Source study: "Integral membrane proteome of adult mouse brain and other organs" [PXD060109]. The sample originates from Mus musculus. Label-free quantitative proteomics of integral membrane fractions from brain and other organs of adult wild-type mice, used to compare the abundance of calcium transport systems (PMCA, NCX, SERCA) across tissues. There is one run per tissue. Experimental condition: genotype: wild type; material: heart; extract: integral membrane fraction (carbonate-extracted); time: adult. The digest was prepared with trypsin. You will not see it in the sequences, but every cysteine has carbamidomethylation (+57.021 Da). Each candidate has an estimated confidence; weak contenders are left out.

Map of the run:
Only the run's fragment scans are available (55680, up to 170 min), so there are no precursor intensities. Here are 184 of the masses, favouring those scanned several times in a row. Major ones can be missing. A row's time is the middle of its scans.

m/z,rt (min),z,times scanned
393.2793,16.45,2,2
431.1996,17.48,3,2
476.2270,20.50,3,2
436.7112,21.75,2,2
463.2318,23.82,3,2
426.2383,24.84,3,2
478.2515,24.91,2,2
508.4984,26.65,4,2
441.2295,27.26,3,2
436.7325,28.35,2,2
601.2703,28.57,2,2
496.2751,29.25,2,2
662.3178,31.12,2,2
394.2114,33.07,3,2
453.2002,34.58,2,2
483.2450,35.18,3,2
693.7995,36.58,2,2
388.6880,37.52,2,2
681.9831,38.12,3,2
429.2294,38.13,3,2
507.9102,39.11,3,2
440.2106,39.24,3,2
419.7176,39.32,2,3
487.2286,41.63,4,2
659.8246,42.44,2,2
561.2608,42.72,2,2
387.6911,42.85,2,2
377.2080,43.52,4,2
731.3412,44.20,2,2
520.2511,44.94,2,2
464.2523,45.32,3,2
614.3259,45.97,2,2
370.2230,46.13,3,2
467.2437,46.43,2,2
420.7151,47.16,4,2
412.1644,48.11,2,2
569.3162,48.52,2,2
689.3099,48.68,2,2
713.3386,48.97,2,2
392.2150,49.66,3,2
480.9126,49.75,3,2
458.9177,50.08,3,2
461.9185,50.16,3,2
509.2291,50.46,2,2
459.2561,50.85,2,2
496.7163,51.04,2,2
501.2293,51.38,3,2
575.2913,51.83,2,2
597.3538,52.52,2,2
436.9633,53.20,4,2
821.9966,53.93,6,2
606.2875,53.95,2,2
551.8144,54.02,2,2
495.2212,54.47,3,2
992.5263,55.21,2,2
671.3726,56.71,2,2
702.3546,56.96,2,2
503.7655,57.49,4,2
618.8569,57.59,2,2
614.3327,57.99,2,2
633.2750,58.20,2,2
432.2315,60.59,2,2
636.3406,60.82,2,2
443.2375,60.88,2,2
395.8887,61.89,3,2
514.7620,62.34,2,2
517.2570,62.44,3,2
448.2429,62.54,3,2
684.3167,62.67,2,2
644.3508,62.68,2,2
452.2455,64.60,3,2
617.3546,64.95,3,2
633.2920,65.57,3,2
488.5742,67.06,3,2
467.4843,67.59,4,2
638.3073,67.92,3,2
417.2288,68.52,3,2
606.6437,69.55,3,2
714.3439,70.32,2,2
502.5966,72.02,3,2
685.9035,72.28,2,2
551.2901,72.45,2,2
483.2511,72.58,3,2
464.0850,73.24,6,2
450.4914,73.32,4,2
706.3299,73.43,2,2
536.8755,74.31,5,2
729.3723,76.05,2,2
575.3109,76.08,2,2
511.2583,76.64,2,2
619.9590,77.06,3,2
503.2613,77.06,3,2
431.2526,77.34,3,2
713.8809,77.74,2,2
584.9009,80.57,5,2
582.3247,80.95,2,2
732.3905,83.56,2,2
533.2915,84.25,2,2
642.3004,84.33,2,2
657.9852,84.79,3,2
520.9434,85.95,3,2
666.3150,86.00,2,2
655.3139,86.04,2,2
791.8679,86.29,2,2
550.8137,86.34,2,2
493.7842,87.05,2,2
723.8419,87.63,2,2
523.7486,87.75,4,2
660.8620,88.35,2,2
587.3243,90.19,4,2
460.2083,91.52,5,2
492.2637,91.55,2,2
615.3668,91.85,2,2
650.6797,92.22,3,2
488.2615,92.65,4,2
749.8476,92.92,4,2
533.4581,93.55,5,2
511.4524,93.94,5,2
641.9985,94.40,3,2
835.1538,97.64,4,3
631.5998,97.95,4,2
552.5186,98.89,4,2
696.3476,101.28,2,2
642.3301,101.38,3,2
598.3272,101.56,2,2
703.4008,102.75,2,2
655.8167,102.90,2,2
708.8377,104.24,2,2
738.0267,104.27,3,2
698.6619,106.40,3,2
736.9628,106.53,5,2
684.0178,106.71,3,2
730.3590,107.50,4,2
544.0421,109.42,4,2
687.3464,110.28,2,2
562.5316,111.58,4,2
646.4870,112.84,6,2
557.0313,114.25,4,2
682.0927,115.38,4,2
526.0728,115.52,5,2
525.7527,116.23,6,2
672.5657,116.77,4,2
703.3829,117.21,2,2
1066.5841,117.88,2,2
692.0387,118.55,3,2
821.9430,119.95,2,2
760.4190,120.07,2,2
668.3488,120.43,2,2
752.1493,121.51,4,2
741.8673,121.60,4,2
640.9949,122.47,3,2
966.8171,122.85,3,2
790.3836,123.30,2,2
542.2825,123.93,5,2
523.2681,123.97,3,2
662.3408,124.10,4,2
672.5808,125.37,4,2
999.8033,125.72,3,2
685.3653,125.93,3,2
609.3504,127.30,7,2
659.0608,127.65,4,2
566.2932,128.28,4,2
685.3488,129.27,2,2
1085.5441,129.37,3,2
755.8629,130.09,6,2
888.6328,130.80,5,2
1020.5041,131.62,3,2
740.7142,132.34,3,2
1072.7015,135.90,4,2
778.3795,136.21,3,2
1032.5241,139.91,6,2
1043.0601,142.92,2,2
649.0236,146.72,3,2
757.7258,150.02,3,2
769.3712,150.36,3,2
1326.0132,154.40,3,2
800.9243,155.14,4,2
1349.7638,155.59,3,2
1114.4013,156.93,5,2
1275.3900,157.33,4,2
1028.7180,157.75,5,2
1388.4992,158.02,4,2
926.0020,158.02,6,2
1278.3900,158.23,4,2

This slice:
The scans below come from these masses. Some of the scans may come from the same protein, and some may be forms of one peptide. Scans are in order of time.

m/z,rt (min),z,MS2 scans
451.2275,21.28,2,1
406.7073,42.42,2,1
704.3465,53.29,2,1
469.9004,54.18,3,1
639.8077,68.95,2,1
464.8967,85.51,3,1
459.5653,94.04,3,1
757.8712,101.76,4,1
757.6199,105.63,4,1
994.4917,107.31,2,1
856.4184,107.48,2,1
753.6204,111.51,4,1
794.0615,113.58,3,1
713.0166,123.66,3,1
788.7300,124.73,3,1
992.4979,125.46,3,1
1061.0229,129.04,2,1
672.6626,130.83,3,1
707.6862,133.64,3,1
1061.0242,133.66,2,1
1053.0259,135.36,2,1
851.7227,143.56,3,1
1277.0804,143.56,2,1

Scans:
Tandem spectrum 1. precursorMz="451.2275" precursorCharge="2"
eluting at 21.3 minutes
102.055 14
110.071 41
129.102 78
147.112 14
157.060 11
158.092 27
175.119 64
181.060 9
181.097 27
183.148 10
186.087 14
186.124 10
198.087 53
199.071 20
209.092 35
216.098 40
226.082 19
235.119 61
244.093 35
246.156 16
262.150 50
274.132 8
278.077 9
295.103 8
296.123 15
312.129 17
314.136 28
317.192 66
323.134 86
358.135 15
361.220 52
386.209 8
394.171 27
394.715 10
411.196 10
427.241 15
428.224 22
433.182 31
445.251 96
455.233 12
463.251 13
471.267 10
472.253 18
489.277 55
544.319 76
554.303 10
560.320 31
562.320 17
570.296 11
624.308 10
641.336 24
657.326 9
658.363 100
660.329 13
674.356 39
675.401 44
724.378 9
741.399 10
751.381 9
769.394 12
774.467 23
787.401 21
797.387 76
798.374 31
Candidate sequences:
#1 (+27.99)-NTNVQAAR (0.60)
#2 NT(+27.99)NVQAAR (0.30)
Protein: Carnitine O-palmitoyltransferase 1, muscle isoform (Cpt1b, Q924X2)
Assigned peaks, taking the likeliest candidate: {"175.12": "y1", "246.16": "y2", "317.19": "y3", "445.25": "y4", "544.32": "y5", "658.36": "y6", "244.09": "b2", "358.14": "b3", "158.09": "y1-NH3", "427.24": "y4-H2O", "428.22": "y4-NH3", "641.34": "y6-NH3", "741.40": "y7-H2O", "226.08": "b2-H2O", "216.10": "a2"}

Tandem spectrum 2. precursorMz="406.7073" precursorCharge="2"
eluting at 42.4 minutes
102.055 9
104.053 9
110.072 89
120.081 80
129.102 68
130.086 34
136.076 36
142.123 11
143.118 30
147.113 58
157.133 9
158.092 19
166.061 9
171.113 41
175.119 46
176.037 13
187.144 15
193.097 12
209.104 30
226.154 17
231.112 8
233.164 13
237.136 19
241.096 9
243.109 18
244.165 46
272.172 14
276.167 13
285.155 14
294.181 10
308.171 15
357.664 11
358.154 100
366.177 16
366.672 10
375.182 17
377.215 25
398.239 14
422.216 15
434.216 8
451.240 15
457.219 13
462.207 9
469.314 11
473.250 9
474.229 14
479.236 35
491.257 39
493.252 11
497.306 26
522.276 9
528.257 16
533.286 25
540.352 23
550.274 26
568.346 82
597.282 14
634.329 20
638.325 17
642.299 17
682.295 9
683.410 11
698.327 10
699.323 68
Candidate sequences:
#1 LGNAVHAM (0.99)
Protein: Carnitine O-palmitoyltransferase 1, muscle isoform (Cpt1b, Q924X2)
Assigned peaks: {"358.15": "y3", "457.22": "y4", "528.26": "y5", "642.30": "y6", "699.32": "y7", "171.11": "b2", "285.16": "b3", "682.30": "y7-NH3", "143.12": "a2", "243.11": "internal GNA", "308.17": "internal AVH", "422.22": "internal NAVH", "104.05": "imm M", "110.07": "imm H"}

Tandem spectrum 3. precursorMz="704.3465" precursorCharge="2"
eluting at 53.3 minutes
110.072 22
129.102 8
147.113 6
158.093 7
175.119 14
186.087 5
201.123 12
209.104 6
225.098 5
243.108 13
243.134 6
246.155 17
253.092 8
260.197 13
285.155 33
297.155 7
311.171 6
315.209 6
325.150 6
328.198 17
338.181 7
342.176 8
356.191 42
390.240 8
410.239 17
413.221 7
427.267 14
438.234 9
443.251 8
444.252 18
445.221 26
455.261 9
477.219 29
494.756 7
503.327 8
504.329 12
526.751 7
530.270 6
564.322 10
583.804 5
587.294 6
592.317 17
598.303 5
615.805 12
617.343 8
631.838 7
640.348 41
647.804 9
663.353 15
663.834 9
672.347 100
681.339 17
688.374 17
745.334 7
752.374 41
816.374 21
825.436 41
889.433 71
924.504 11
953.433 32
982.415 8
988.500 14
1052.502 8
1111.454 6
Against scan 2, this peptide measures about 595.28 Da heavier. Shared peaks include that scan's b3. Moved by the same mass: scan 2's y3 to 953.43 (y7 here), y4 to 1052.50 (y8 here).
Candidate sequences:
#1 LGNAVHAM(+15.99)IM(+15.99)YR (0.99)
Protein: Carnitine O-palmitoyltransferase 1, muscle isoform (Cpt1b, Q924X2)
Assigned peaks: {"175.12": "y1", "338.18": "y2", "598.30": "y4", "745.33": "y5", "816.37": "y6", "953.43": "y7", "477.22": "y7^2", "1052.50": "y8", "526.75": "y8^2", "647.80": "y11^2", "285.16": "b3", "356.19": "b4", "455.26": "b5", "592.32": "b6", "663.35": "b7", "158.09": "y1-NH3", "681.34": "y5-CH4SO", "752.37": "y6-CH4SO", "889.43": "y7-CH4SO", "445.22": "y7-CH4SO^2", "988.50": "y8-CH4SO", "494.76": "y8-CH4SO^2", "615.81": "y11-CH4SO^2", "438.23": "b5-NH3", "328.20": "a4", "427.27": "a5", "564.32": "a6", "672.35": "precursor-CH4SO^2", "243.11": "internal GNA", "342.18": "internal GNAV", "110.07": "imm H"}

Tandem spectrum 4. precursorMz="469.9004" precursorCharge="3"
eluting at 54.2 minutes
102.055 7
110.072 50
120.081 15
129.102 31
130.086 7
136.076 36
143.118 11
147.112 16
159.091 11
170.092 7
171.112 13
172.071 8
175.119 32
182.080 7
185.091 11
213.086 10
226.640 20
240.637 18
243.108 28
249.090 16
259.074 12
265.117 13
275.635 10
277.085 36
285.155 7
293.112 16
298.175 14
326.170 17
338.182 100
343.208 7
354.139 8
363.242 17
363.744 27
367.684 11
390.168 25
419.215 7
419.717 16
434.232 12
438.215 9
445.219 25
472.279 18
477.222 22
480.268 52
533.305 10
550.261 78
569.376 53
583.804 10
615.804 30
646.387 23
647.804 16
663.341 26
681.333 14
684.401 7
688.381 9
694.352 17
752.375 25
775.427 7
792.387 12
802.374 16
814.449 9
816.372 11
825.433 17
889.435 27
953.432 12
The same neutral mass as scan 3, in a different charge state. Shared peaks include scan 3's b3, y1, y2, y6, y7, y7^2 and y11^2.
Candidate sequences:
#1 LGNAVHAM(+15.99)IM(+15.99)YR (0.99)
Protein: Carnitine O-palmitoyltransferase 1, muscle isoform (Cpt1b, Q924X2)
Assigned peaks: {"175.12": "y1", "338.18": "y2", "816.37": "y6", "953.43": "y7", "477.22": "y7^2", "647.80": "y11^2", "171.11": "b2", "285.16": "b3", "681.33": "y5-CH4SO", "752.38": "y6-CH4SO", "889.44": "y7-CH4SO", "445.22": "y7-CH4SO^2", "615.80": "y11-CH4SO^2", "792.39": "b8-H2O", "143.12": "a2", "243.11": "internal GNA", "110.07": "imm H", "136.08": "imm Y"}
Further peaks fit a co-eluting peptide: RVSHIEDPALIR, charge 3, m/z 469.27; its peaks: b3 343.21, b4 480.27, y5 569.38, y6 684.40

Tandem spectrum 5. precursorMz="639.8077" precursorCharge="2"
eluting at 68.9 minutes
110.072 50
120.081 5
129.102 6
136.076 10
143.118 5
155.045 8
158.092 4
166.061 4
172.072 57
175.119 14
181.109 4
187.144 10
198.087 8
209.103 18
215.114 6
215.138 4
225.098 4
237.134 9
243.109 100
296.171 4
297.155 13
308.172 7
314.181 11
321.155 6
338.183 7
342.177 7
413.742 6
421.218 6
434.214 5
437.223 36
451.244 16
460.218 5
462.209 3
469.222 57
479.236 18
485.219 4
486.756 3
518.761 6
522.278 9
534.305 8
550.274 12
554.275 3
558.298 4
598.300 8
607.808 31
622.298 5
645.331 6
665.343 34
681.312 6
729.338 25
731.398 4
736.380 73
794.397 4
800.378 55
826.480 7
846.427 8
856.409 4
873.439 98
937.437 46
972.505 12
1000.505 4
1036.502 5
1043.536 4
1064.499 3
Relative to scan 3, the neutral mass is about 129.08 Da lighter. Recurring here: that scan's y1, y2 and y4.
Candidate sequences:
#1 GNAVHAMIM(+15.99)YR (0.99)
Protein: Carnitine O-palmitoyltransferase 1, muscle isoform (Cpt1b, Q924X2)
Assigned peaks: {"175.12": "y1", "338.18": "y2", "485.22": "y3", "598.30": "y4", "729.34": "y5", "800.38": "y6", "937.44": "y7", "469.22": "y7^2", "1036.50": "y8", "518.76": "y8^2", "554.28": "y9^2", "172.07": "b2", "243.11": "b3", "342.18": "b4", "479.24": "b5", "550.27": "b6", "681.31": "b7", "794.40": "b8", "158.09": "y1-NH3", "321.16": "y2-NH3", "421.22": "y3-CH4SO", "534.31": "y4-CH4SO", "665.34": "y5-CH4SO", "736.38": "y6-CH4SO", "873.44": "y7-CH4SO", "437.22": "y7-CH4SO^2", "972.51": "y8-CH4SO", "486.76": "y8-CH4SO^2", "155.05": "b2-NH3", "225.10": "b3-H2O", "462.21": "b5-NH3", "215.11": "a3", "314.18": "a4", "451.24": "a5", "522.28": "a6", "607.81": "precursor-CH4SO^2", "181.11": "internal HA-CO", "209.10": "internal HA", "237.13": "internal VH", "308.17": "internal AVH", "110.07": "imm H", "136.08": "imm Y"}

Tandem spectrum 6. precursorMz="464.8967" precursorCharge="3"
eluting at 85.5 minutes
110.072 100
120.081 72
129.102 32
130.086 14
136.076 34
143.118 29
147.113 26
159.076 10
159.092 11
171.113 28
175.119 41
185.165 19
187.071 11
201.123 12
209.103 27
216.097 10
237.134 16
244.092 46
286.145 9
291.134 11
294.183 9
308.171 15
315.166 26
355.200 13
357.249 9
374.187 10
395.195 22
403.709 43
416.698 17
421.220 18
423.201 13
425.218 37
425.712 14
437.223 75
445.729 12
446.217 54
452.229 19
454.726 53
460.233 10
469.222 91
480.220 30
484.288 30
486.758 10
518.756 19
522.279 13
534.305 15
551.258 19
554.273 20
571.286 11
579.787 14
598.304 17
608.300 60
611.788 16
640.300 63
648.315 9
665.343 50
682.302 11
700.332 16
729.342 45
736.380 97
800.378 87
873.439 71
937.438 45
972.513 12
Compared with scan 3, this peptide measures about 15.01 Da lighter. Shared peaks include that scan's y1 and y4. Moved by the same mass, divided by the ion's charge: that scan's y11^2 to 640.30.
Candidate sequences:
#1 LGN(+0.98)AVHAMIM(+15.99)YR (0.95)
Protein: Carnitine O-palmitoyltransferase 1, muscle isoform (Cpt1b, Q924X2)
Assigned peaks: {"175.12": "y1", "598.30": "y4", "729.34": "y5", "800.38": "y6", "937.44": "y7", "469.22": "y7^2", "518.76": "y8^2", "554.27": "y9^2", "611.79": "y10^2", "640.30": "y11^2", "171.11": "b2", "421.22": "y3-CH4SO", "534.31": "y4-CH4SO", "665.34": "y5-CH4SO", "736.38": "y6-CH4SO", "873.44": "y7-CH4SO", "437.22": "y7-CH4SO^2", "972.51": "y8-CH4SO", "486.76": "y8-CH4SO^2", "522.28": "y9-CH4SO^2", "579.79": "y10-CH4SO^2", "608.30": "y11-CH4SO^2", "445.73": "b9-H2O^2", "143.12": "a2", "244.09": "internal GN(+0.98)A", "308.17": "internal AVH", "423.20": "internal N(+0.98)AVH", "110.07": "imm H", "136.08": "imm Y"}

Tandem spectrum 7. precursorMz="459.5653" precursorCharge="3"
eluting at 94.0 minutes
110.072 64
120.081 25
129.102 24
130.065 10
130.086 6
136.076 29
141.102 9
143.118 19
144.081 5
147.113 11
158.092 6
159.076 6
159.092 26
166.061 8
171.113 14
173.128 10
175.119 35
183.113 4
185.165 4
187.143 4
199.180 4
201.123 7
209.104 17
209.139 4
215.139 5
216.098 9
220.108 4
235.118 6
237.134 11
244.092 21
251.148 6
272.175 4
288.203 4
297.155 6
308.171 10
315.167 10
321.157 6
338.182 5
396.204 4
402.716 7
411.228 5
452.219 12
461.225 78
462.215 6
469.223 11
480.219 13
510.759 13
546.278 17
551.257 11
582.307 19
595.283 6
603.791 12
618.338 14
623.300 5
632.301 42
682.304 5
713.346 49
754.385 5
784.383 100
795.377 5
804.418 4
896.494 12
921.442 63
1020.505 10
Relative to scan 6, the neutral mass is about 15.99 Da lighter. The peaks in common include that scan's b2 and y1. Moved by the same mass, divided by the ion's charge: that scan's y4 to 582.31, y5 to 713.35, y6 to 784.38, y7 to 921.44, y7^2 to 461.23.
Candidate sequences:
#1 LGN(+0.98)AVHAMIMYR (0.99)
Protein: Carnitine O-palmitoyltransferase 1, muscle isoform (Cpt1b, Q924X2)
Assigned peaks: {"175.12": "y1", "338.18": "y2", "469.22": "y3", "235.12": "y3^2", "582.31": "y4", "713.35": "y5", "784.38": "y6", "921.44": "y7", "461.23": "y7^2", "1020.51": "y8", "510.76": "y8^2", "546.28": "y9^2", "603.79": "y10^2", "632.30": "y11^2", "171.11": "b2", "297.16": "b6^2", "795.38": "b8", "158.09": "y1-NH3", "321.16": "y2-NH3", "595.28": "y10-NH3^2", "143.12": "a2", "209.10": "internal HA", "209.14": "internal VH-CO", "237.13": "internal VH", "244.09": "internal GN(+0.98)A", "308.17": "internal AVH", "110.07": "imm H", "136.08": "imm Y"}

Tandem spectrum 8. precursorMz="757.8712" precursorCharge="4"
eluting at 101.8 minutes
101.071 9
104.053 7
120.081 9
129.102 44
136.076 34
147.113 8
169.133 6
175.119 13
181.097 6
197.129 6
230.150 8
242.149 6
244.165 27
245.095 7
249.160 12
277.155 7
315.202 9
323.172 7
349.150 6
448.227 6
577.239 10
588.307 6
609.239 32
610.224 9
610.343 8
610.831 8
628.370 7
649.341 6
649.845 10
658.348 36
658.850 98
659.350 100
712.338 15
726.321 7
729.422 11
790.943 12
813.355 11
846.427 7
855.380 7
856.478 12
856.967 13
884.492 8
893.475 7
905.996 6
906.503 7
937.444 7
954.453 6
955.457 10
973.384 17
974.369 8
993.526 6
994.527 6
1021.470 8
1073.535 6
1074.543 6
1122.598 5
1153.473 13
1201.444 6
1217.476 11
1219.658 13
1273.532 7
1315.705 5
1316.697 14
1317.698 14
Candidate sequences:
#1 KLDREEIKPVMALGMVPM(+15.99)CSYQMER via the M+1 peak (0.85)
#2 KLDREEIKPVMALGMVP(+15.99)MCSYQMER via the M+1 peak (0.05)
Protein: Carnitine O-palmitoyltransferase 1, muscle isoform (Cpt1b, Q924X2)
Assigned peaks, taking the likeliest candidate: {"175.12": "y1", "726.32": "y5", "813.36": "y6", "973.38": "y7", "1217.48": "y9", "609.24": "y9^2", "884.49": "b7", "790.94": "b14^2", "906.00": "b16^2", "1153.47": "y9-CH4SO", "577.24": "y9-CH4SO^2", "101.07": "imm Q", "104.05": "imm M", "136.08": "imm Y", "906.50": "b16^2 isotope"}

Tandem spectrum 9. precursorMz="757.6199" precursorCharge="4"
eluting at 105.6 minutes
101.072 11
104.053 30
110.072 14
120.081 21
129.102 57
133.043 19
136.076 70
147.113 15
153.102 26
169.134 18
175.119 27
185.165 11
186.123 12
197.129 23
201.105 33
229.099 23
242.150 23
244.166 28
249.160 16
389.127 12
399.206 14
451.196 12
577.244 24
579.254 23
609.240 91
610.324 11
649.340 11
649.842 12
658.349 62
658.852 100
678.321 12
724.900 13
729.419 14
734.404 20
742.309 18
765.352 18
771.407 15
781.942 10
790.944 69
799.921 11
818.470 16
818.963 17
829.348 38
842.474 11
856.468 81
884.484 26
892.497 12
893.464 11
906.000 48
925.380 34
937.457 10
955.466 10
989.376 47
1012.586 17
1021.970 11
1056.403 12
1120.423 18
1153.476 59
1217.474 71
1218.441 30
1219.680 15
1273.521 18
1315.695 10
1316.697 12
Candidate sequences:
#1 KLDREEIKPVMALGMVPMCSYQM(+15.99)ER (0.98)
Protein: Carnitine O-palmitoyltransferase 1, muscle isoform (Cpt1b, Q924X2)
Assigned peaks: {"175.12": "y1", "451.20": "y3", "579.25": "y4", "742.31": "y5", "829.35": "y6", "989.38": "y7", "1120.42": "y8", "1217.47": "y9", "609.24": "y9^2", "771.41": "b6", "884.48": "b7", "1012.59": "b8", "790.94": "b14^2", "856.47": "b15^2", "906.00": "b16^2", "678.32": "y5-CH4SO", "765.35": "y6-CH4SO", "925.38": "y7-CH4SO", "1153.48": "y9-CH4SO", "577.24": "y9-CH4SO^2", "781.94": "b14-H2O^2", "169.13": "internal PV-CO", "197.13": "internal PV", "201.11": "internal PM-CO", "229.10": "internal PM", "242.15": "internal ALG", "399.21": "internal PVMA", "101.07": "imm Q", "104.05": "imm M", "133.04": "imm C(cam)", "136.08": "imm Y"}

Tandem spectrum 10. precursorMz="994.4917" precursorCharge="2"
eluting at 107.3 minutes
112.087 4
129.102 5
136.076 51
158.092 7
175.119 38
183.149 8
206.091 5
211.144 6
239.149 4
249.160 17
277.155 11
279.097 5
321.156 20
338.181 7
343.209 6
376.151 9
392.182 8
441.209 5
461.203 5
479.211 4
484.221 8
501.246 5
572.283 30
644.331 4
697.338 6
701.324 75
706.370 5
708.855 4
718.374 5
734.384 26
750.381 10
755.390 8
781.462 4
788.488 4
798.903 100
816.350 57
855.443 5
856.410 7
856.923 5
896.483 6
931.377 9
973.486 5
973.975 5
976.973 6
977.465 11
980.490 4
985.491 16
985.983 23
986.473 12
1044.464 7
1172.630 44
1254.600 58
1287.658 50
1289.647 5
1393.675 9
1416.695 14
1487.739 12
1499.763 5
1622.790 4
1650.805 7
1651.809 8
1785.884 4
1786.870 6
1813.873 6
Candidate sequences:
#1 YLDSVRPLLDDEAYYR (0.99)
Protein: Carnitine O-palmitoyltransferase 1, muscle isoform (Cpt1b, Q924X2)
Assigned peaks: {"175.12": "y1", "338.18": "y2", "501.25": "y3", "572.28": "y4", "701.32": "y5", "816.35": "y6", "931.38": "y7", "1044.46": "y8", "1254.60": "y10", "755.39": "y12^2", "798.90": "y13^2", "856.41": "y14^2", "277.16": "b2", "392.18": "b3", "479.21": "b4", "734.38": "b6", "1172.63": "b10", "1287.66": "b11", "644.33": "b11^2", "1416.70": "b12", "708.86": "b12^2", "1487.74": "b13", "1650.81": "b14", "1813.87": "b15", "158.09": "y1-NH3", "321.16": "y2-NH3", "484.22": "y3-NH3", "1393.68": "y11-NH3", "697.34": "y11-NH3^2", "461.20": "b4-H2O", "249.16": "a2", "985.49": "precursor-H2O^2", "985.98": "precursor-NH3^2", "183.15": "internal PL-CO", "211.14": "internal PL", "343.21": "internal SVR", "112.09": "imm R-NH3", "136.08": "imm Y", "1651.81": "b14 isotope"}

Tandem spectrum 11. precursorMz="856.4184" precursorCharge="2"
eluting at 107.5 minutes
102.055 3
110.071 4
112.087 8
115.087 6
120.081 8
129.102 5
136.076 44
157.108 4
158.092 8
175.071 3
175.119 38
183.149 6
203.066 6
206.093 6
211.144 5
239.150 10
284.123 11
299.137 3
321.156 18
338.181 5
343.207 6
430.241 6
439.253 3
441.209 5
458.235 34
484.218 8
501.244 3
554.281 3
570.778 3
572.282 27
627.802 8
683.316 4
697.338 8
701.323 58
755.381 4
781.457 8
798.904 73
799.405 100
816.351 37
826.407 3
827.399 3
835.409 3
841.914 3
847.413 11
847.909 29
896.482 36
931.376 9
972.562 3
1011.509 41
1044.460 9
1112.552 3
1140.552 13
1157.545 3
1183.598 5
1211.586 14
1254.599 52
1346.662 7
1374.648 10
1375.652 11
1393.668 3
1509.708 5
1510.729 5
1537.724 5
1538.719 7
Compared with scan 10, the neutral mass is about 276.15 Da lighter. The peaks in common include scan 10's y4, y5, y6, y7, y8, y10, y12^2 and y13^2. Moved by the same mass: that scan's b4 to 203.07 (b2 here), b6 to 458.24 (b4 here), b10 to 896.48 (b8 here), b11 to 1011.51 (b9 here), b12 to 1140.55 (b10 here).
Candidate sequences:
#1 DSVRPLLDDEAYYR (0.99)
Protein: Carnitine O-palmitoyltransferase 1, muscle isoform (Cpt1b, Q924X2)
Assigned peaks: {"175.12": "y1", "338.18": "y2", "501.24": "y3", "572.28": "y4", "701.32": "y5", "816.35": "y6", "931.38": "y7", "1044.46": "y8", "1157.55": "y9", "1254.60": "y10", "627.80": "y10^2", "755.38": "y12^2", "798.90": "y13^2", "203.07": "b2", "458.24": "b4", "781.46": "b7", "896.48": "b8", "1011.51": "b9", "1140.55": "b10", "570.78": "b10^2", "1211.59": "b11", "1374.65": "b12", "1537.72": "b13", "157.11": "y1-H2O", "158.09": "y1-NH3", "321.16": "y2-NH3", "484.22": "y3-NH3", "683.32": "y5-H2O", "1393.67": "y11-NH3", "697.34": "y11-NH3^2", "284.12": "b3-H2O", "441.21": "b4-NH3", "175.07": "a2", "430.24": "a4", "1112.55": "a10", "1183.60": "a11", "1346.66": "a12", "847.41": "precursor-H2O^2", "847.91": "precursor-NH3^2", "183.15": "internal PL-CO", "211.14": "internal PL", "343.21": "internal SVR", "439.25": "internal PLLD", "554.28": "internal PLLDD", "102.06": "imm E", "112.09": "imm R-NH3", "136.08": "imm Y", "799.41": "y13^2 isotope", "1375.65": "b12 isotope", "1538.72": "b13 isotope"}

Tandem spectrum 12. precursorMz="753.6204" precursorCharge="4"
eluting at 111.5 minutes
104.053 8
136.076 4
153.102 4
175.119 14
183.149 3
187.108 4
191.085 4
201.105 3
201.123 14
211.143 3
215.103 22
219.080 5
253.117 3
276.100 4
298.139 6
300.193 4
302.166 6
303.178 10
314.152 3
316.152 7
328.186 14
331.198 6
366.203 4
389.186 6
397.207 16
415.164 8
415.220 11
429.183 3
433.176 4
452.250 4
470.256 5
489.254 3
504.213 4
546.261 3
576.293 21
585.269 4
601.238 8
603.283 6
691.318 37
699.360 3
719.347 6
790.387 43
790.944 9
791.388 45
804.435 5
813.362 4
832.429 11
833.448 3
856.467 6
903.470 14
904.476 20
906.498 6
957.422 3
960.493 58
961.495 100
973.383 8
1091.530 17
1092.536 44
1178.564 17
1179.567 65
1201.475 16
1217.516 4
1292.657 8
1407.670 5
Against scan 9, this peptide measures about 16.00 Da lighter. Shared peaks include that scan's b14^2, b15^2 and y1. Moved by the same mass, divided by the ion's charge: that scan's y6 to 813.36, y7 to 973.38, y9 to 1201.48, y9^2 to 601.24.
Candidate sequences:
#1 KLDREEIKPVMALGMVPMCSYQMER (0.90)
Protein: Carnitine O-palmitoyltransferase 1, muscle isoform (Cpt1b, Q924X2)
Assigned peaks: {"175.12": "y1", "813.36": "y6", "973.38": "y7", "1201.48": "y9", "601.24": "y9^2", "790.94": "b14^2", "856.47": "b15^2", "1091.53": "b19-NH3^2", "104.05": "imm M", "136.08": "imm Y"}
Further peaks fit a co-eluting peptide: YREVNGLPIMESNYFDPSK, charge 3, m/z 753.70; its peaks: y3 331.20, b6 719.35, b7 832.43, y10 1217.52

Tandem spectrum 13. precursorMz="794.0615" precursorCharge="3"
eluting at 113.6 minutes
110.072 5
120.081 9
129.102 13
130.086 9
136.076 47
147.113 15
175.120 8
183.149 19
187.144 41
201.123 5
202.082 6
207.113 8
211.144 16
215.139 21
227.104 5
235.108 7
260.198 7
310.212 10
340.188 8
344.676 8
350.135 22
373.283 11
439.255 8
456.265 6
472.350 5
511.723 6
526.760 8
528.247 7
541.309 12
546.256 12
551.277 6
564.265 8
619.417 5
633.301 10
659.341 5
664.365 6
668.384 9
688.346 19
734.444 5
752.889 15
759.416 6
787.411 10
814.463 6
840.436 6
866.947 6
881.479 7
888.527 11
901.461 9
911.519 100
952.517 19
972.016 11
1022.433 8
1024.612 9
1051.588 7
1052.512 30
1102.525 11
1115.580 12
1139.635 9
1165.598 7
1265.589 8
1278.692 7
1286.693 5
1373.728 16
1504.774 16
Candidate sequences:
#1 SRSPLM(+15.99)VNSNYYAM(+15.99)DFVLIK (0.99)
Protein: Carnitine O-palmitoyltransferase 1, muscle isoform (Cpt1b, Q924X2)
Assigned peaks: {"147.11": "y1", "260.20": "y2", "373.28": "y3", "187.14": "y3^2", "472.35": "y4", "619.42": "y5", "310.21": "y5^2", "734.44": "y6", "881.48": "y7", "952.52": "y8", "1115.58": "y9", "541.31": "b5", "688.35": "b6", "344.68": "b6^2", "787.41": "b7", "901.46": "b8", "1102.53": "b10", "1265.59": "b11", "633.30": "b11^2", "129.10": "y1-H2O", "130.09": "y1-NH3", "1051.59": "y9-CH4SO", "759.42": "a7", "120.08": "imm F", "136.08": "imm Y"}
Further peaks fit a co-eluting peptide: YASICQQNGIVPIVEPEILPDGDHDLKR, charge 4, m/z 794.91; its peaks: y1 175.12, b2 235.11, y5 668.38, y7 840.44, b9 1022.43, y9 1052.51, y10 1165.60, y13 1504.77

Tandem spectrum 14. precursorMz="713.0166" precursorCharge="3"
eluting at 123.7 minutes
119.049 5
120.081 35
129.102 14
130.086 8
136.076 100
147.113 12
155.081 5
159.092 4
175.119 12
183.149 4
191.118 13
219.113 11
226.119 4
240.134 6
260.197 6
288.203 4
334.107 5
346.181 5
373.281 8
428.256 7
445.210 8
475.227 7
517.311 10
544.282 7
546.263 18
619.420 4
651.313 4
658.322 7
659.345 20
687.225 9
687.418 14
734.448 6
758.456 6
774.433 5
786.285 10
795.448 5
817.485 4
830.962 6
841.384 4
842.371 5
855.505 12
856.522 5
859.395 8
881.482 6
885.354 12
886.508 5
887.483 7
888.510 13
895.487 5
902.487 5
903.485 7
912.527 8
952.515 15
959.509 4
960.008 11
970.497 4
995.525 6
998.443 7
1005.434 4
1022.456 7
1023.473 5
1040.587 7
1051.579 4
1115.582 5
Relative to scan 13, this peptide measures about 243.13 Da lighter. The peaks in common include scan 13's y1, y2, y3, y5, y6, y7, y8 and y9. Moved by the same mass: that scan's b6 to 445.21 (b4 here), b7 to 544.28 (b5 here), b8 to 658.32 (b6 here), b10 to 859.40 (b8 here), b11 to 1022.46 (b9 here).
Candidate sequences:
#1 SPLM(+15.99)VNSNYYAM(+15.99)DFVLIK (0.99)
Protein: Carnitine O-palmitoyltransferase 1, muscle isoform (Cpt1b, Q924X2)
Assigned peaks: {"147.11": "y1", "260.20": "y2", "373.28": "y3", "619.42": "y5", "734.45": "y6", "881.48": "y7", "952.52": "y8", "1115.58": "y9", "445.21": "b4", "544.28": "b5", "658.32": "b6", "859.40": "b8", "1022.46": "b9", "129.10": "y1-H2O", "130.09": "y1-NH3", "817.49": "y7-CH4SO", "1051.58": "y9-CH4SO", "841.38": "b8-H2O", "842.37": "b8-NH3", "1005.43": "b9-NH3", "334.11": "internal AM(+15.99)D", "120.08": "imm F", "136.08": "imm Y"}

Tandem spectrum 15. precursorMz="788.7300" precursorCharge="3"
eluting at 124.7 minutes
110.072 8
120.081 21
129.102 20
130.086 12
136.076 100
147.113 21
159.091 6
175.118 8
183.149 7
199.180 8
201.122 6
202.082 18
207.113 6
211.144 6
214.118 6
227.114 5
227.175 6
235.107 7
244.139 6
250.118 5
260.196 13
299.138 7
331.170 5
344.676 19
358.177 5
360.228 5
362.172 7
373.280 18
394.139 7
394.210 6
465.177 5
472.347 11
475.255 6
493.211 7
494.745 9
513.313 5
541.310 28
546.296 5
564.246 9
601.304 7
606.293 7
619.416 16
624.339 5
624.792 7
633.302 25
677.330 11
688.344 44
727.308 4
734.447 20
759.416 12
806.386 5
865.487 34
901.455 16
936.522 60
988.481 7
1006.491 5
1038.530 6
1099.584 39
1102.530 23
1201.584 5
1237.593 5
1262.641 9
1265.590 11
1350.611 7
Against scan 13, this peptide measures about 15.99 Da lighter. The peaks in common include that scan's b11, b11^2, y1, y2, y3, y4, y5 and y6. Shifted by that mass: scan 13's y7 to 865.49, y8 to 936.52, y9 to 1099.58.
Candidate sequences:
#1 SRSPLM(+15.99)VNSNYYAMDFVLIK (0.99)
Protein: Carnitine O-palmitoyltransferase 1, muscle isoform (Cpt1b, Q924X2)
Assigned peaks: {"147.11": "y1", "260.20": "y2", "373.28": "y3", "472.35": "y4", "619.42": "y5", "734.45": "y6", "865.49": "y7", "936.52": "y8", "1099.58": "y9", "1262.64": "y10", "244.14": "b2", "331.17": "b3", "541.31": "b5", "688.34": "b6", "344.68": "b6^2", "394.21": "b7^2", "901.46": "b8", "988.48": "b9", "494.75": "b9^2", "1102.53": "b10", "1265.59": "b11", "633.30": "b11^2", "129.10": "y1-H2O", "130.09": "y1-NH3", "227.11": "b2-NH3", "1038.53": "b10-CH4SO", "624.79": "b11-NH3^2", "513.31": "a5", "1237.59": "a11", "183.15": "internal PL-CO", "199.18": "internal LI-CO", "202.08": "internal NS", "207.11": "internal YA-CO", "211.14": "internal PL", "214.12": "internal VN", "227.18": "internal LI", "235.11": "internal YA", "358.18": "internal PLM(+15.99)", "360.23": "internal FVL", "362.17": "internal DFV", "394.14": "internal MDF", "465.18": "internal AMDF", "475.26": "internal DFVL", "493.21": "internal MDFV", "120.08": "imm F", "136.08": "imm Y"}

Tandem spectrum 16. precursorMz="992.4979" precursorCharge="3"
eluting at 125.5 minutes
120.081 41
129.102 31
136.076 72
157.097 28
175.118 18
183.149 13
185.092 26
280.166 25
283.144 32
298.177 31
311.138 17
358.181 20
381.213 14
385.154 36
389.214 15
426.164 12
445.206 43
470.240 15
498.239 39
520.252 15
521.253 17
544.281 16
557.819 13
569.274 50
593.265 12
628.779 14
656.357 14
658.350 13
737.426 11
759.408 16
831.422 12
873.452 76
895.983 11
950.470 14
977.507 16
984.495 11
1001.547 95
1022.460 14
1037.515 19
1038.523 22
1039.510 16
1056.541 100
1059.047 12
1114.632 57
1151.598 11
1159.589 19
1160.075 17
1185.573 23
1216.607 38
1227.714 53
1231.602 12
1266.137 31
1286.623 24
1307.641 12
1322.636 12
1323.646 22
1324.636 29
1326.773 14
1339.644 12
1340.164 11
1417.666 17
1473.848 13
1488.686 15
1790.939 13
Compared with scan 14, the neutral mass is about 838.44 Da heavier. Recurring here: that scan's b4, b5 and b9. Moved by the same mass: scan 14's y8 to 1790.94 (y16 here).
Candidate sequences:
#1 SPLM(+15.99)VNSNYYAMDFVLIKNTNVQAAR (0.99)
Protein: Carnitine O-palmitoyltransferase 1, muscle isoform (Cpt1b, Q924X2)
Assigned peaks: {"175.12": "y1", "759.41": "y7", "873.45": "y8", "1001.55": "y9", "1114.63": "y10", "557.82": "y10^2", "1227.71": "y11", "1326.77": "y12", "1473.85": "y13", "737.43": "y13^2", "1790.94": "y16", "895.98": "y16^2", "977.51": "y17^2", "1059.05": "y18^2", "1159.59": "y20^2", "1339.64": "y23^2", "185.09": "b2", "298.18": "b3", "445.21": "b4", "544.28": "b5", "1022.46": "b9", "1266.14": "b22^2", "280.17": "b3-H2O", "381.21": "b4-CH4SO", "157.10": "a2", "358.18": "internal PLM(+15.99)", "120.08": "imm F", "136.08": "imm Y"}

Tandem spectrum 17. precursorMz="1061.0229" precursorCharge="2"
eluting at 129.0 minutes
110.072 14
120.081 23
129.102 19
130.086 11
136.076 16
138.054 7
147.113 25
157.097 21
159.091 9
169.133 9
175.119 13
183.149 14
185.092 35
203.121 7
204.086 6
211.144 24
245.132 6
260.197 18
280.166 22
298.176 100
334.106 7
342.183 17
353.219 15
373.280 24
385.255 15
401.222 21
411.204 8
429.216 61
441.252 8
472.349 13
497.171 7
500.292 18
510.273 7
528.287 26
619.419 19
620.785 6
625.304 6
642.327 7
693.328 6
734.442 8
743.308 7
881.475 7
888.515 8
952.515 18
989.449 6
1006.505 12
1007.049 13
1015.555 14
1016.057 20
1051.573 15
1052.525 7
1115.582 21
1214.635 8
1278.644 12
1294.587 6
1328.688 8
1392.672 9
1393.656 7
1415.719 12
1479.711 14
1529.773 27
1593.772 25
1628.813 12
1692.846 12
Compared with scan 14, the neutral mass is about 16.00 Da lighter. Shared peaks include that scan's y1, y2, y3, y5, y6, y7, y8 and y9. Shifted by that mass: scan 14's b4 to 429.22, b5 to 528.29, b6 to 642.33.
Candidate sequences:
#1 SPLMVNSNYYAM(+15.99)DFVLIK (0.99)
Protein: Carnitine O-palmitoyltransferase 1, muscle isoform (Cpt1b, Q924X2)
Assigned peaks: {"147.11": "y1", "260.20": "y2", "373.28": "y3", "472.35": "y4", "619.42": "y5", "734.44": "y6", "881.48": "y7", "952.52": "y8", "1115.58": "y9", "1278.64": "y10", "1479.71": "y12", "1593.77": "y13", "185.09": "b2", "298.18": "b3", "429.22": "b4", "528.29": "b5", "642.33": "b6", "129.10": "y1-H2O", "130.09": "y1-NH3", "888.52": "y8-CH4SO", "1328.69": "y11-CH4SO", "1415.72": "y12-CH4SO", "280.17": "b3-H2O", "411.20": "b4-H2O", "510.27": "b5-H2O", "625.30": "b6-NH3", "157.10": "a2", "401.22": "a4", "500.29": "a5", "183.15": "internal PL-CO", "211.14": "internal PL", "245.13": "internal LM", "334.11": "internal AM(+15.99)D", "342.18": "internal PLM", "441.25": "internal PLMV", "497.17": "internal YAM(+15.99)D", "120.08": "imm F", "136.08": "imm Y"}

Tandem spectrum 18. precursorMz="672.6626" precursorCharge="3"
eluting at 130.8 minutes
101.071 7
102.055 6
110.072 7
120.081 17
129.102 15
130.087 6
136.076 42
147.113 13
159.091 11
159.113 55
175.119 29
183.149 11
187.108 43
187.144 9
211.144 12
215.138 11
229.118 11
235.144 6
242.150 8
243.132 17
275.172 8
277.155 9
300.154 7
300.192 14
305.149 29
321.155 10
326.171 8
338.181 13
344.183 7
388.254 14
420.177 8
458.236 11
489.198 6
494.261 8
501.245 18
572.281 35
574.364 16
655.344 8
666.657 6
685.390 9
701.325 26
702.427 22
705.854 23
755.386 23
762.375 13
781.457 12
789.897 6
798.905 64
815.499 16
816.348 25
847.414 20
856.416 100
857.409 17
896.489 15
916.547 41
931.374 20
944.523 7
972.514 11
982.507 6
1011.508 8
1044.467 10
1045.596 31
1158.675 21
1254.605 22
Relative to scan 10, the neutral mass is about 28.00 Da heavier. The peaks in common include that scan's y5, y6, y7, y8, y10, y12^2, y13^2 and y14^2. Shifted by that mass: scan 10's b2 to 305.15, b3 to 420.18, b6 to 762.38.
Candidate sequences:
#1 (+27.99)-YLDSVRPLLDDEAYYR (0.85)
Protein: Carnitine O-palmitoyltransferase 1, muscle isoform (Cpt1b, Q924X2)
Assigned peaks: {"175.12": "y1", "338.18": "y2", "501.25": "y3", "572.28": "y4", "701.33": "y5", "816.35": "y6", "931.37": "y7", "1044.47": "y8", "1254.61": "y10", "705.85": "y11^2", "755.39": "y12^2", "798.91": "y13^2", "856.42": "y14^2", "305.15": "b2", "420.18": "b3", "762.38": "b6", "972.51": "b8", "321.16": "y2-NH3", "789.90": "y13-H2O^2", "847.41": "y14-H2O^2", "489.20": "b4-H2O", "277.16": "a2", "944.52": "a8", "666.66": "precursor-H2O^3", "159.11": "internal SV-CO", "183.15": "internal PL-CO", "187.11": "internal SV", "211.14": "internal PL", "229.12": "internal LD", "458.24": "internal DSVR", "102.06": "imm E", "136.08": "imm Y"}

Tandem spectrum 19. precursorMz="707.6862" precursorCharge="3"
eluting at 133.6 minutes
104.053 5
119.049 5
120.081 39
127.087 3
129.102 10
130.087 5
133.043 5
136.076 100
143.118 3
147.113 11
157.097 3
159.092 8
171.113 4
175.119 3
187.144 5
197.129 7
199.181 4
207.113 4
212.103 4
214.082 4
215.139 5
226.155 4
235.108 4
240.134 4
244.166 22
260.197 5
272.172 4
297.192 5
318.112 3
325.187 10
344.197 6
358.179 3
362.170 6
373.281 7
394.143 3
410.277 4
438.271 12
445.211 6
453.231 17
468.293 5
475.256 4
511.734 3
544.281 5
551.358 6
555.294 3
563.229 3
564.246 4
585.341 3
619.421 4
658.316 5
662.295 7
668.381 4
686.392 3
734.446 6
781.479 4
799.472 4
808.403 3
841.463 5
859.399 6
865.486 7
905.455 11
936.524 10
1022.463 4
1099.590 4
The same neutral mass as scan 17, in a different charge state, but 5 min later. A modification may sit on another residue here, which would move the fragments between the two sites. Shared peaks include that scan's y1, y2, y3, y5 and y6.
Candidate sequences:
#1 SPLM(+15.99)VNSNYYAMDFVLIK (0.99)
Protein: Carnitine O-palmitoyltransferase 1, muscle isoform (Cpt1b, Q924X2)
Assigned peaks: {"147.11": "y1", "260.20": "y2", "373.28": "y3", "187.14": "y3^2", "619.42": "y5", "734.45": "y6", "865.49": "y7", "936.52": "y8", "1099.59": "y9", "445.21": "b4", "544.28": "b5", "859.40": "b8", "1022.46": "b9", "129.10": "y1-H2O", "130.09": "y1-NH3", "157.10": "a2", "207.11": "internal YA-CO", "235.11": "internal YA", "318.11": "internal AMD", "358.18": "internal PLM(+15.99)", "362.17": "internal DFV", "394.14": "internal MDF", "475.26": "internal DFVL", "104.05": "imm M", "120.08": "imm F", "136.08": "imm Y"}
Further peaks fit a co-eluting peptide: LTFPGGLLIGCSPGFM(+15.99)NVPK, charge 3, m/z 707.70; its peaks: b2 215.14, y2 244.17, b7 686.39, b8 799.47, y7 808.40, y8 905.46

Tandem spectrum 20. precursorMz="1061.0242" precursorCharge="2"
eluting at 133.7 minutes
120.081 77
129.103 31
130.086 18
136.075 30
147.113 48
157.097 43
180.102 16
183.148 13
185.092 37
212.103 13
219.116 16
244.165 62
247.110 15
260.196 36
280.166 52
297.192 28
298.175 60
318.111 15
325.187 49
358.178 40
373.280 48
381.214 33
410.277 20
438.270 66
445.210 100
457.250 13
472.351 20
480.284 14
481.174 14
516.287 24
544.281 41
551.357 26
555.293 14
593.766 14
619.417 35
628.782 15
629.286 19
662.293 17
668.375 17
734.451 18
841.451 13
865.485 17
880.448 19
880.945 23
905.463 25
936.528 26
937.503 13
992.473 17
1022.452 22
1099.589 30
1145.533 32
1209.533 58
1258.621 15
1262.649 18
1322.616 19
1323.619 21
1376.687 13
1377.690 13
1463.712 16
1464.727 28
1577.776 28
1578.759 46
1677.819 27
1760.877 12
Same precursor as scan 17, but 5 min later. A modification may sit on another residue here, which would move the fragments between the two sites. Recurring here: scan 17's b2, b3, y1, y2, y3, y4, y5 and y6.
Candidate sequences:
#1 SPLM(+15.99)VNSNYYAMDFVLIK (0.99)
Protein: Carnitine O-palmitoyltransferase 1, muscle isoform (Cpt1b, Q924X2)
Assigned peaks: {"147.11": "y1", "260.20": "y2", "373.28": "y3", "472.35": "y4", "619.42": "y5", "734.45": "y6", "865.49": "y7", "936.53": "y8", "1099.59": "y9", "1262.65": "y10", "1376.69": "y11", "1463.71": "y12", "1577.78": "y13", "185.09": "b2", "298.18": "b3", "445.21": "b4", "544.28": "b5", "1022.45": "b9", "129.10": "y1-H2O", "130.09": "y1-NH3", "280.17": "b3-H2O", "381.21": "b4-CH4SO", "480.28": "b5-CH4SO", "157.10": "a2", "516.29": "a5", "219.12": "internal M(+15.99)V-CO", "247.11": "internal M(+15.99)V", "318.11": "internal AMD", "358.18": "internal PLM(+15.99)", "457.25": "internal PLM(+15.99)V", "481.17": "internal YAMD", "120.08": "imm F", "136.08": "imm Y", "1377.69": "y11 isotope", "1464.73": "y12 isotope"}

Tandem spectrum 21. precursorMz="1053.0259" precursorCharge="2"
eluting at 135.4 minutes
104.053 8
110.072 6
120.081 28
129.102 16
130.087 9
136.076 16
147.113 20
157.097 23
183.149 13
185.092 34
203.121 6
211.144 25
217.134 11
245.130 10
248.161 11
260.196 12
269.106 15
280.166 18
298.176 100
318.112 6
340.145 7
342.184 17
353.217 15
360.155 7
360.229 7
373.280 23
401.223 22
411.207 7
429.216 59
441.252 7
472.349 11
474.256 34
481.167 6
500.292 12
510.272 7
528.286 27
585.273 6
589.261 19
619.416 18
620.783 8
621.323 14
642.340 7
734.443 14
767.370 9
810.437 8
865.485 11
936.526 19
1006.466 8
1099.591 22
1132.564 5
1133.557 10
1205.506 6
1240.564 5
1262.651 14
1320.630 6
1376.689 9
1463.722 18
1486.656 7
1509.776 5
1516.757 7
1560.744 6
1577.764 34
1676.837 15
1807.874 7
Against scan 17, this peptide measures about 15.99 Da lighter. Shared peaks include scan 17's b4, b5, y1, y2, y3, y4, y5 and y6. Shifted by that mass: scan 17's y7 to 865.49, y8 to 936.53, y9 to 1099.59, y10 to 1262.65, y12 to 1463.72.
Candidate sequences:
#1 SPLMVNSNYYAMDFVLIK (0.99)
Protein: Carnitine O-palmitoyltransferase 1, muscle isoform (Cpt1b, Q924X2)
Assigned peaks: {"147.11": "y1", "260.20": "y2", "373.28": "y3", "472.35": "y4", "619.42": "y5", "734.44": "y6", "865.49": "y7", "936.53": "y8", "1099.59": "y9", "1262.65": "y10", "1376.69": "y11", "1463.72": "y12", "1577.76": "y13", "1676.84": "y14", "1807.87": "y15", "185.09": "b2", "298.18": "b3", "429.22": "b4", "528.29": "b5", "1006.47": "b9", "1240.56": "b11", "129.10": "y1-H2O", "130.09": "y1-NH3", "1560.74": "y13-NH3", "280.17": "b3-H2O", "411.21": "b4-H2O", "510.27": "b5-H2O", "157.10": "a2", "401.22": "a4", "500.29": "a5", "183.15": "internal PL-CO", "211.14": "internal PL", "245.13": "internal LM", "318.11": "internal AMD", "342.18": "internal PLM", "360.23": "internal FVL", "441.25": "internal PLMV", "104.05": "imm M", "120.08": "imm F", "136.08": "imm Y"}

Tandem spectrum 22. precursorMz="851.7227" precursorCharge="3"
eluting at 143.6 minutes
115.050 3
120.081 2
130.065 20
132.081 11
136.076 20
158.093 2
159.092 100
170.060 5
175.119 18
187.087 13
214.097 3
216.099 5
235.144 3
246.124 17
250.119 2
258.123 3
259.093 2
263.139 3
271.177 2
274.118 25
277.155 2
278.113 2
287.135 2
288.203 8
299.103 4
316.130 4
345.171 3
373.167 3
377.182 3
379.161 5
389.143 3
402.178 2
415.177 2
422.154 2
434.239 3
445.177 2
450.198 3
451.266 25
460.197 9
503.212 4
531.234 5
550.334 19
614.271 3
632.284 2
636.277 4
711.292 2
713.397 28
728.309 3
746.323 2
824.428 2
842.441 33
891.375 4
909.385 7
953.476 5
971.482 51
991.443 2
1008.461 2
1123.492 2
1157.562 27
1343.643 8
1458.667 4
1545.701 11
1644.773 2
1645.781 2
Candidate sequences:
#1 SWWATNYVSDWWEEYVYLR (0.99)
Protein: Carnitine O-palmitoyltransferase 1, muscle isoform (Cpt1b, Q924X2)
Assigned peaks: {"175.12": "y1", "288.20": "y2", "451.27": "y3", "550.33": "y4", "713.40": "y5", "842.44": "y6", "971.48": "y7", "1157.56": "y8", "1343.64": "y9", "1458.67": "y10", "1545.70": "y11", "1644.77": "y12", "274.12": "b2", "460.20": "b3", "531.23": "b4", "632.28": "b5", "746.32": "b6", "909.39": "b7", "1008.46": "b8", "158.09": "y1-NH3", "271.18": "y2-NH3", "434.24": "y3-NH3", "824.43": "y6-H2O", "953.48": "y7-H2O", "614.27": "b5-H2O", "728.31": "b6-H2O", "891.38": "b7-H2O", "246.12": "a2", "216.10": "internal TN", "235.14": "internal YV-CO", "250.12": "internal NY-CO", "258.12": "internal WA", "259.09": "internal EE", "263.14": "internal YV", "277.16": "internal YL", "278.11": "internal NY", "287.14": "internal ATN", "316.13": "internal WE", "345.17": "internal WW-CO", "373.17": "internal WW", "377.18": "internal NYV", "379.16": "internal TNY", "389.14": "internal SDW", "422.15": "internal EEY", "450.20": "internal ATNY", "136.08": "imm Y", "159.09": "imm W", "1645.78": "y12 isotope"}

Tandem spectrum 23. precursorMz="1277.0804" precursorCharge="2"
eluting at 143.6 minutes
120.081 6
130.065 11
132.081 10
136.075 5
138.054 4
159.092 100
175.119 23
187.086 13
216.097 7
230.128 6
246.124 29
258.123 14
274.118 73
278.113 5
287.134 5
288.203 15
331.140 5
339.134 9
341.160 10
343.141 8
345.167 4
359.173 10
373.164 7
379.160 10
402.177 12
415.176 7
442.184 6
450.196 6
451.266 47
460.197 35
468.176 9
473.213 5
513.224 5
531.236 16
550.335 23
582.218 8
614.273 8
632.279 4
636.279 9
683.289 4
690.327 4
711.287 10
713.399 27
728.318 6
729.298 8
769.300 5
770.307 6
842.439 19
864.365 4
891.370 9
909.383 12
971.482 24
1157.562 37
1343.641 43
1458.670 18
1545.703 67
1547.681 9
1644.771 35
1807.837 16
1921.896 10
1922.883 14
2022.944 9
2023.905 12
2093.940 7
The same neutral mass as scan 22, in a different charge state and at about the same time. The peaks in common include that scan's y5, y6, y7, y8, y9, y10, y11 and y12.
Candidate sequences:
#1 SWWATNYVSDWWEEYVYLR (0.99)
Protein: Carnitine O-palmitoyltransferase 1, muscle isoform (Cpt1b, Q924X2)
Assigned peaks: {"175.12": "y1", "288.20": "y2", "451.27": "y3", "550.34": "y4", "713.40": "y5", "842.44": "y6", "971.48": "y7", "1157.56": "y8", "1343.64": "y9", "1458.67": "y10", "1545.70": "y11", "1644.77": "y12", "1807.84": "y13", "274.12": "b2", "460.20": "b3", "531.24": "b4", "632.28": "b5", "909.38": "b7", "442.18": "b3-H2O", "513.22": "b4-H2O", "614.27": "b5-H2O", "728.32": "b6-H2O", "729.30": "b6-NH3", "891.37": "b7-H2O", "246.12": "a2", "216.10": "internal TN", "230.13": "internal WA-CO", "258.12": "internal WA", "278.11": "internal NY", "287.13": "internal ATN", "341.16": "internal WAT-H2O", "359.17": "internal WAT", "373.16": "internal WW", "379.16": "internal TNY", "450.20": "internal ATNY", "473.21": "internal WATN", "136.08": "imm Y", "159.09": "imm W"}

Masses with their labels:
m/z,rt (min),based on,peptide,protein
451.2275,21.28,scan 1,(+27.99)-NTNVQAAR (site uncertain),Cpt1b
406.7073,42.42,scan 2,LGNAVHAM,Cpt1b
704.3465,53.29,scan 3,LGNAVHAM(+15.99)IM(+15.99)YR,Cpt1b
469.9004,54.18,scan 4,LGNAVHAM(+15.99)IM(+15.99)YR,Cpt1b
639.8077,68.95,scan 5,GNAVHAMIM(+15.99)YR,Cpt1b
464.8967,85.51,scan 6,LGN(+0.98)AVHAMIM(+15.99)YR,Cpt1b
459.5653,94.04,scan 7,LGN(+0.98)AVHAMIMYR,Cpt1b
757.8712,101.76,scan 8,KLDREEIKPVMALGMVPM(+15.99)CSYQMER via the M+1 peak (site uncertain),Cpt1b
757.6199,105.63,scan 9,KLDREEIKPVMALGMVPMCSYQM(+15.99)ER,Cpt1b
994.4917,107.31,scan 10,YLDSVRPLLDDEAYYR,Cpt1b
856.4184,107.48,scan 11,DSVRPLLDDEAYYR,Cpt1b
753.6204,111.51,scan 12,KLDREEIKPVMALGMVPMCSYQMER,Cpt1b
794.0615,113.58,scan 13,SRSPLM(+15.99)VNSNYYAM(+15.99)DFVLIK,Cpt1b
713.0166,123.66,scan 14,SPLM(+15.99)VNSNYYAM(+15.99)DFVLIK,Cpt1b
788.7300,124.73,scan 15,SRSPLM(+15.99)VNSNYYAMDFVLIK,Cpt1b
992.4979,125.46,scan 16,SPLM(+15.99)VNSNYYAMDFVLIKNTNVQAAR,Cpt1b
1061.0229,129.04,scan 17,SPLMVNSNYYAM(+15.99)DFVLIK,Cpt1b
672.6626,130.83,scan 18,(+27.99)-YLDSVRPLLDDEAYYR,Cpt1b
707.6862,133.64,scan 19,SPLM(+15.99)VNSNYYAMDFVLIK,Cpt1b
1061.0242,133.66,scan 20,SPLM(+15.99)VNSNYYAMDFVLIK,Cpt1b
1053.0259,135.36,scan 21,SPLMVNSNYYAMDFVLIK,Cpt1b
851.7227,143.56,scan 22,SWWATNYVSDWWEEYVYLR,Cpt1b
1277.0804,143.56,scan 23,SWWATNYVSDWWEEYVYLR,Cpt1b

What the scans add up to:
- Scans 1, 2, 3, 4, 5, 6, 7, 8, 9, 10, 11, 12, 13, 14, 15, 16, 17, 18, 19, 20, 21, 22 and 23: 11 peptides of Carnitine O-palmitoyltransferase 1, muscle isoform (Cpt1b, Q924X2). These scans cover residues 188-203, 227-285 and 287-311 of its 772 residues.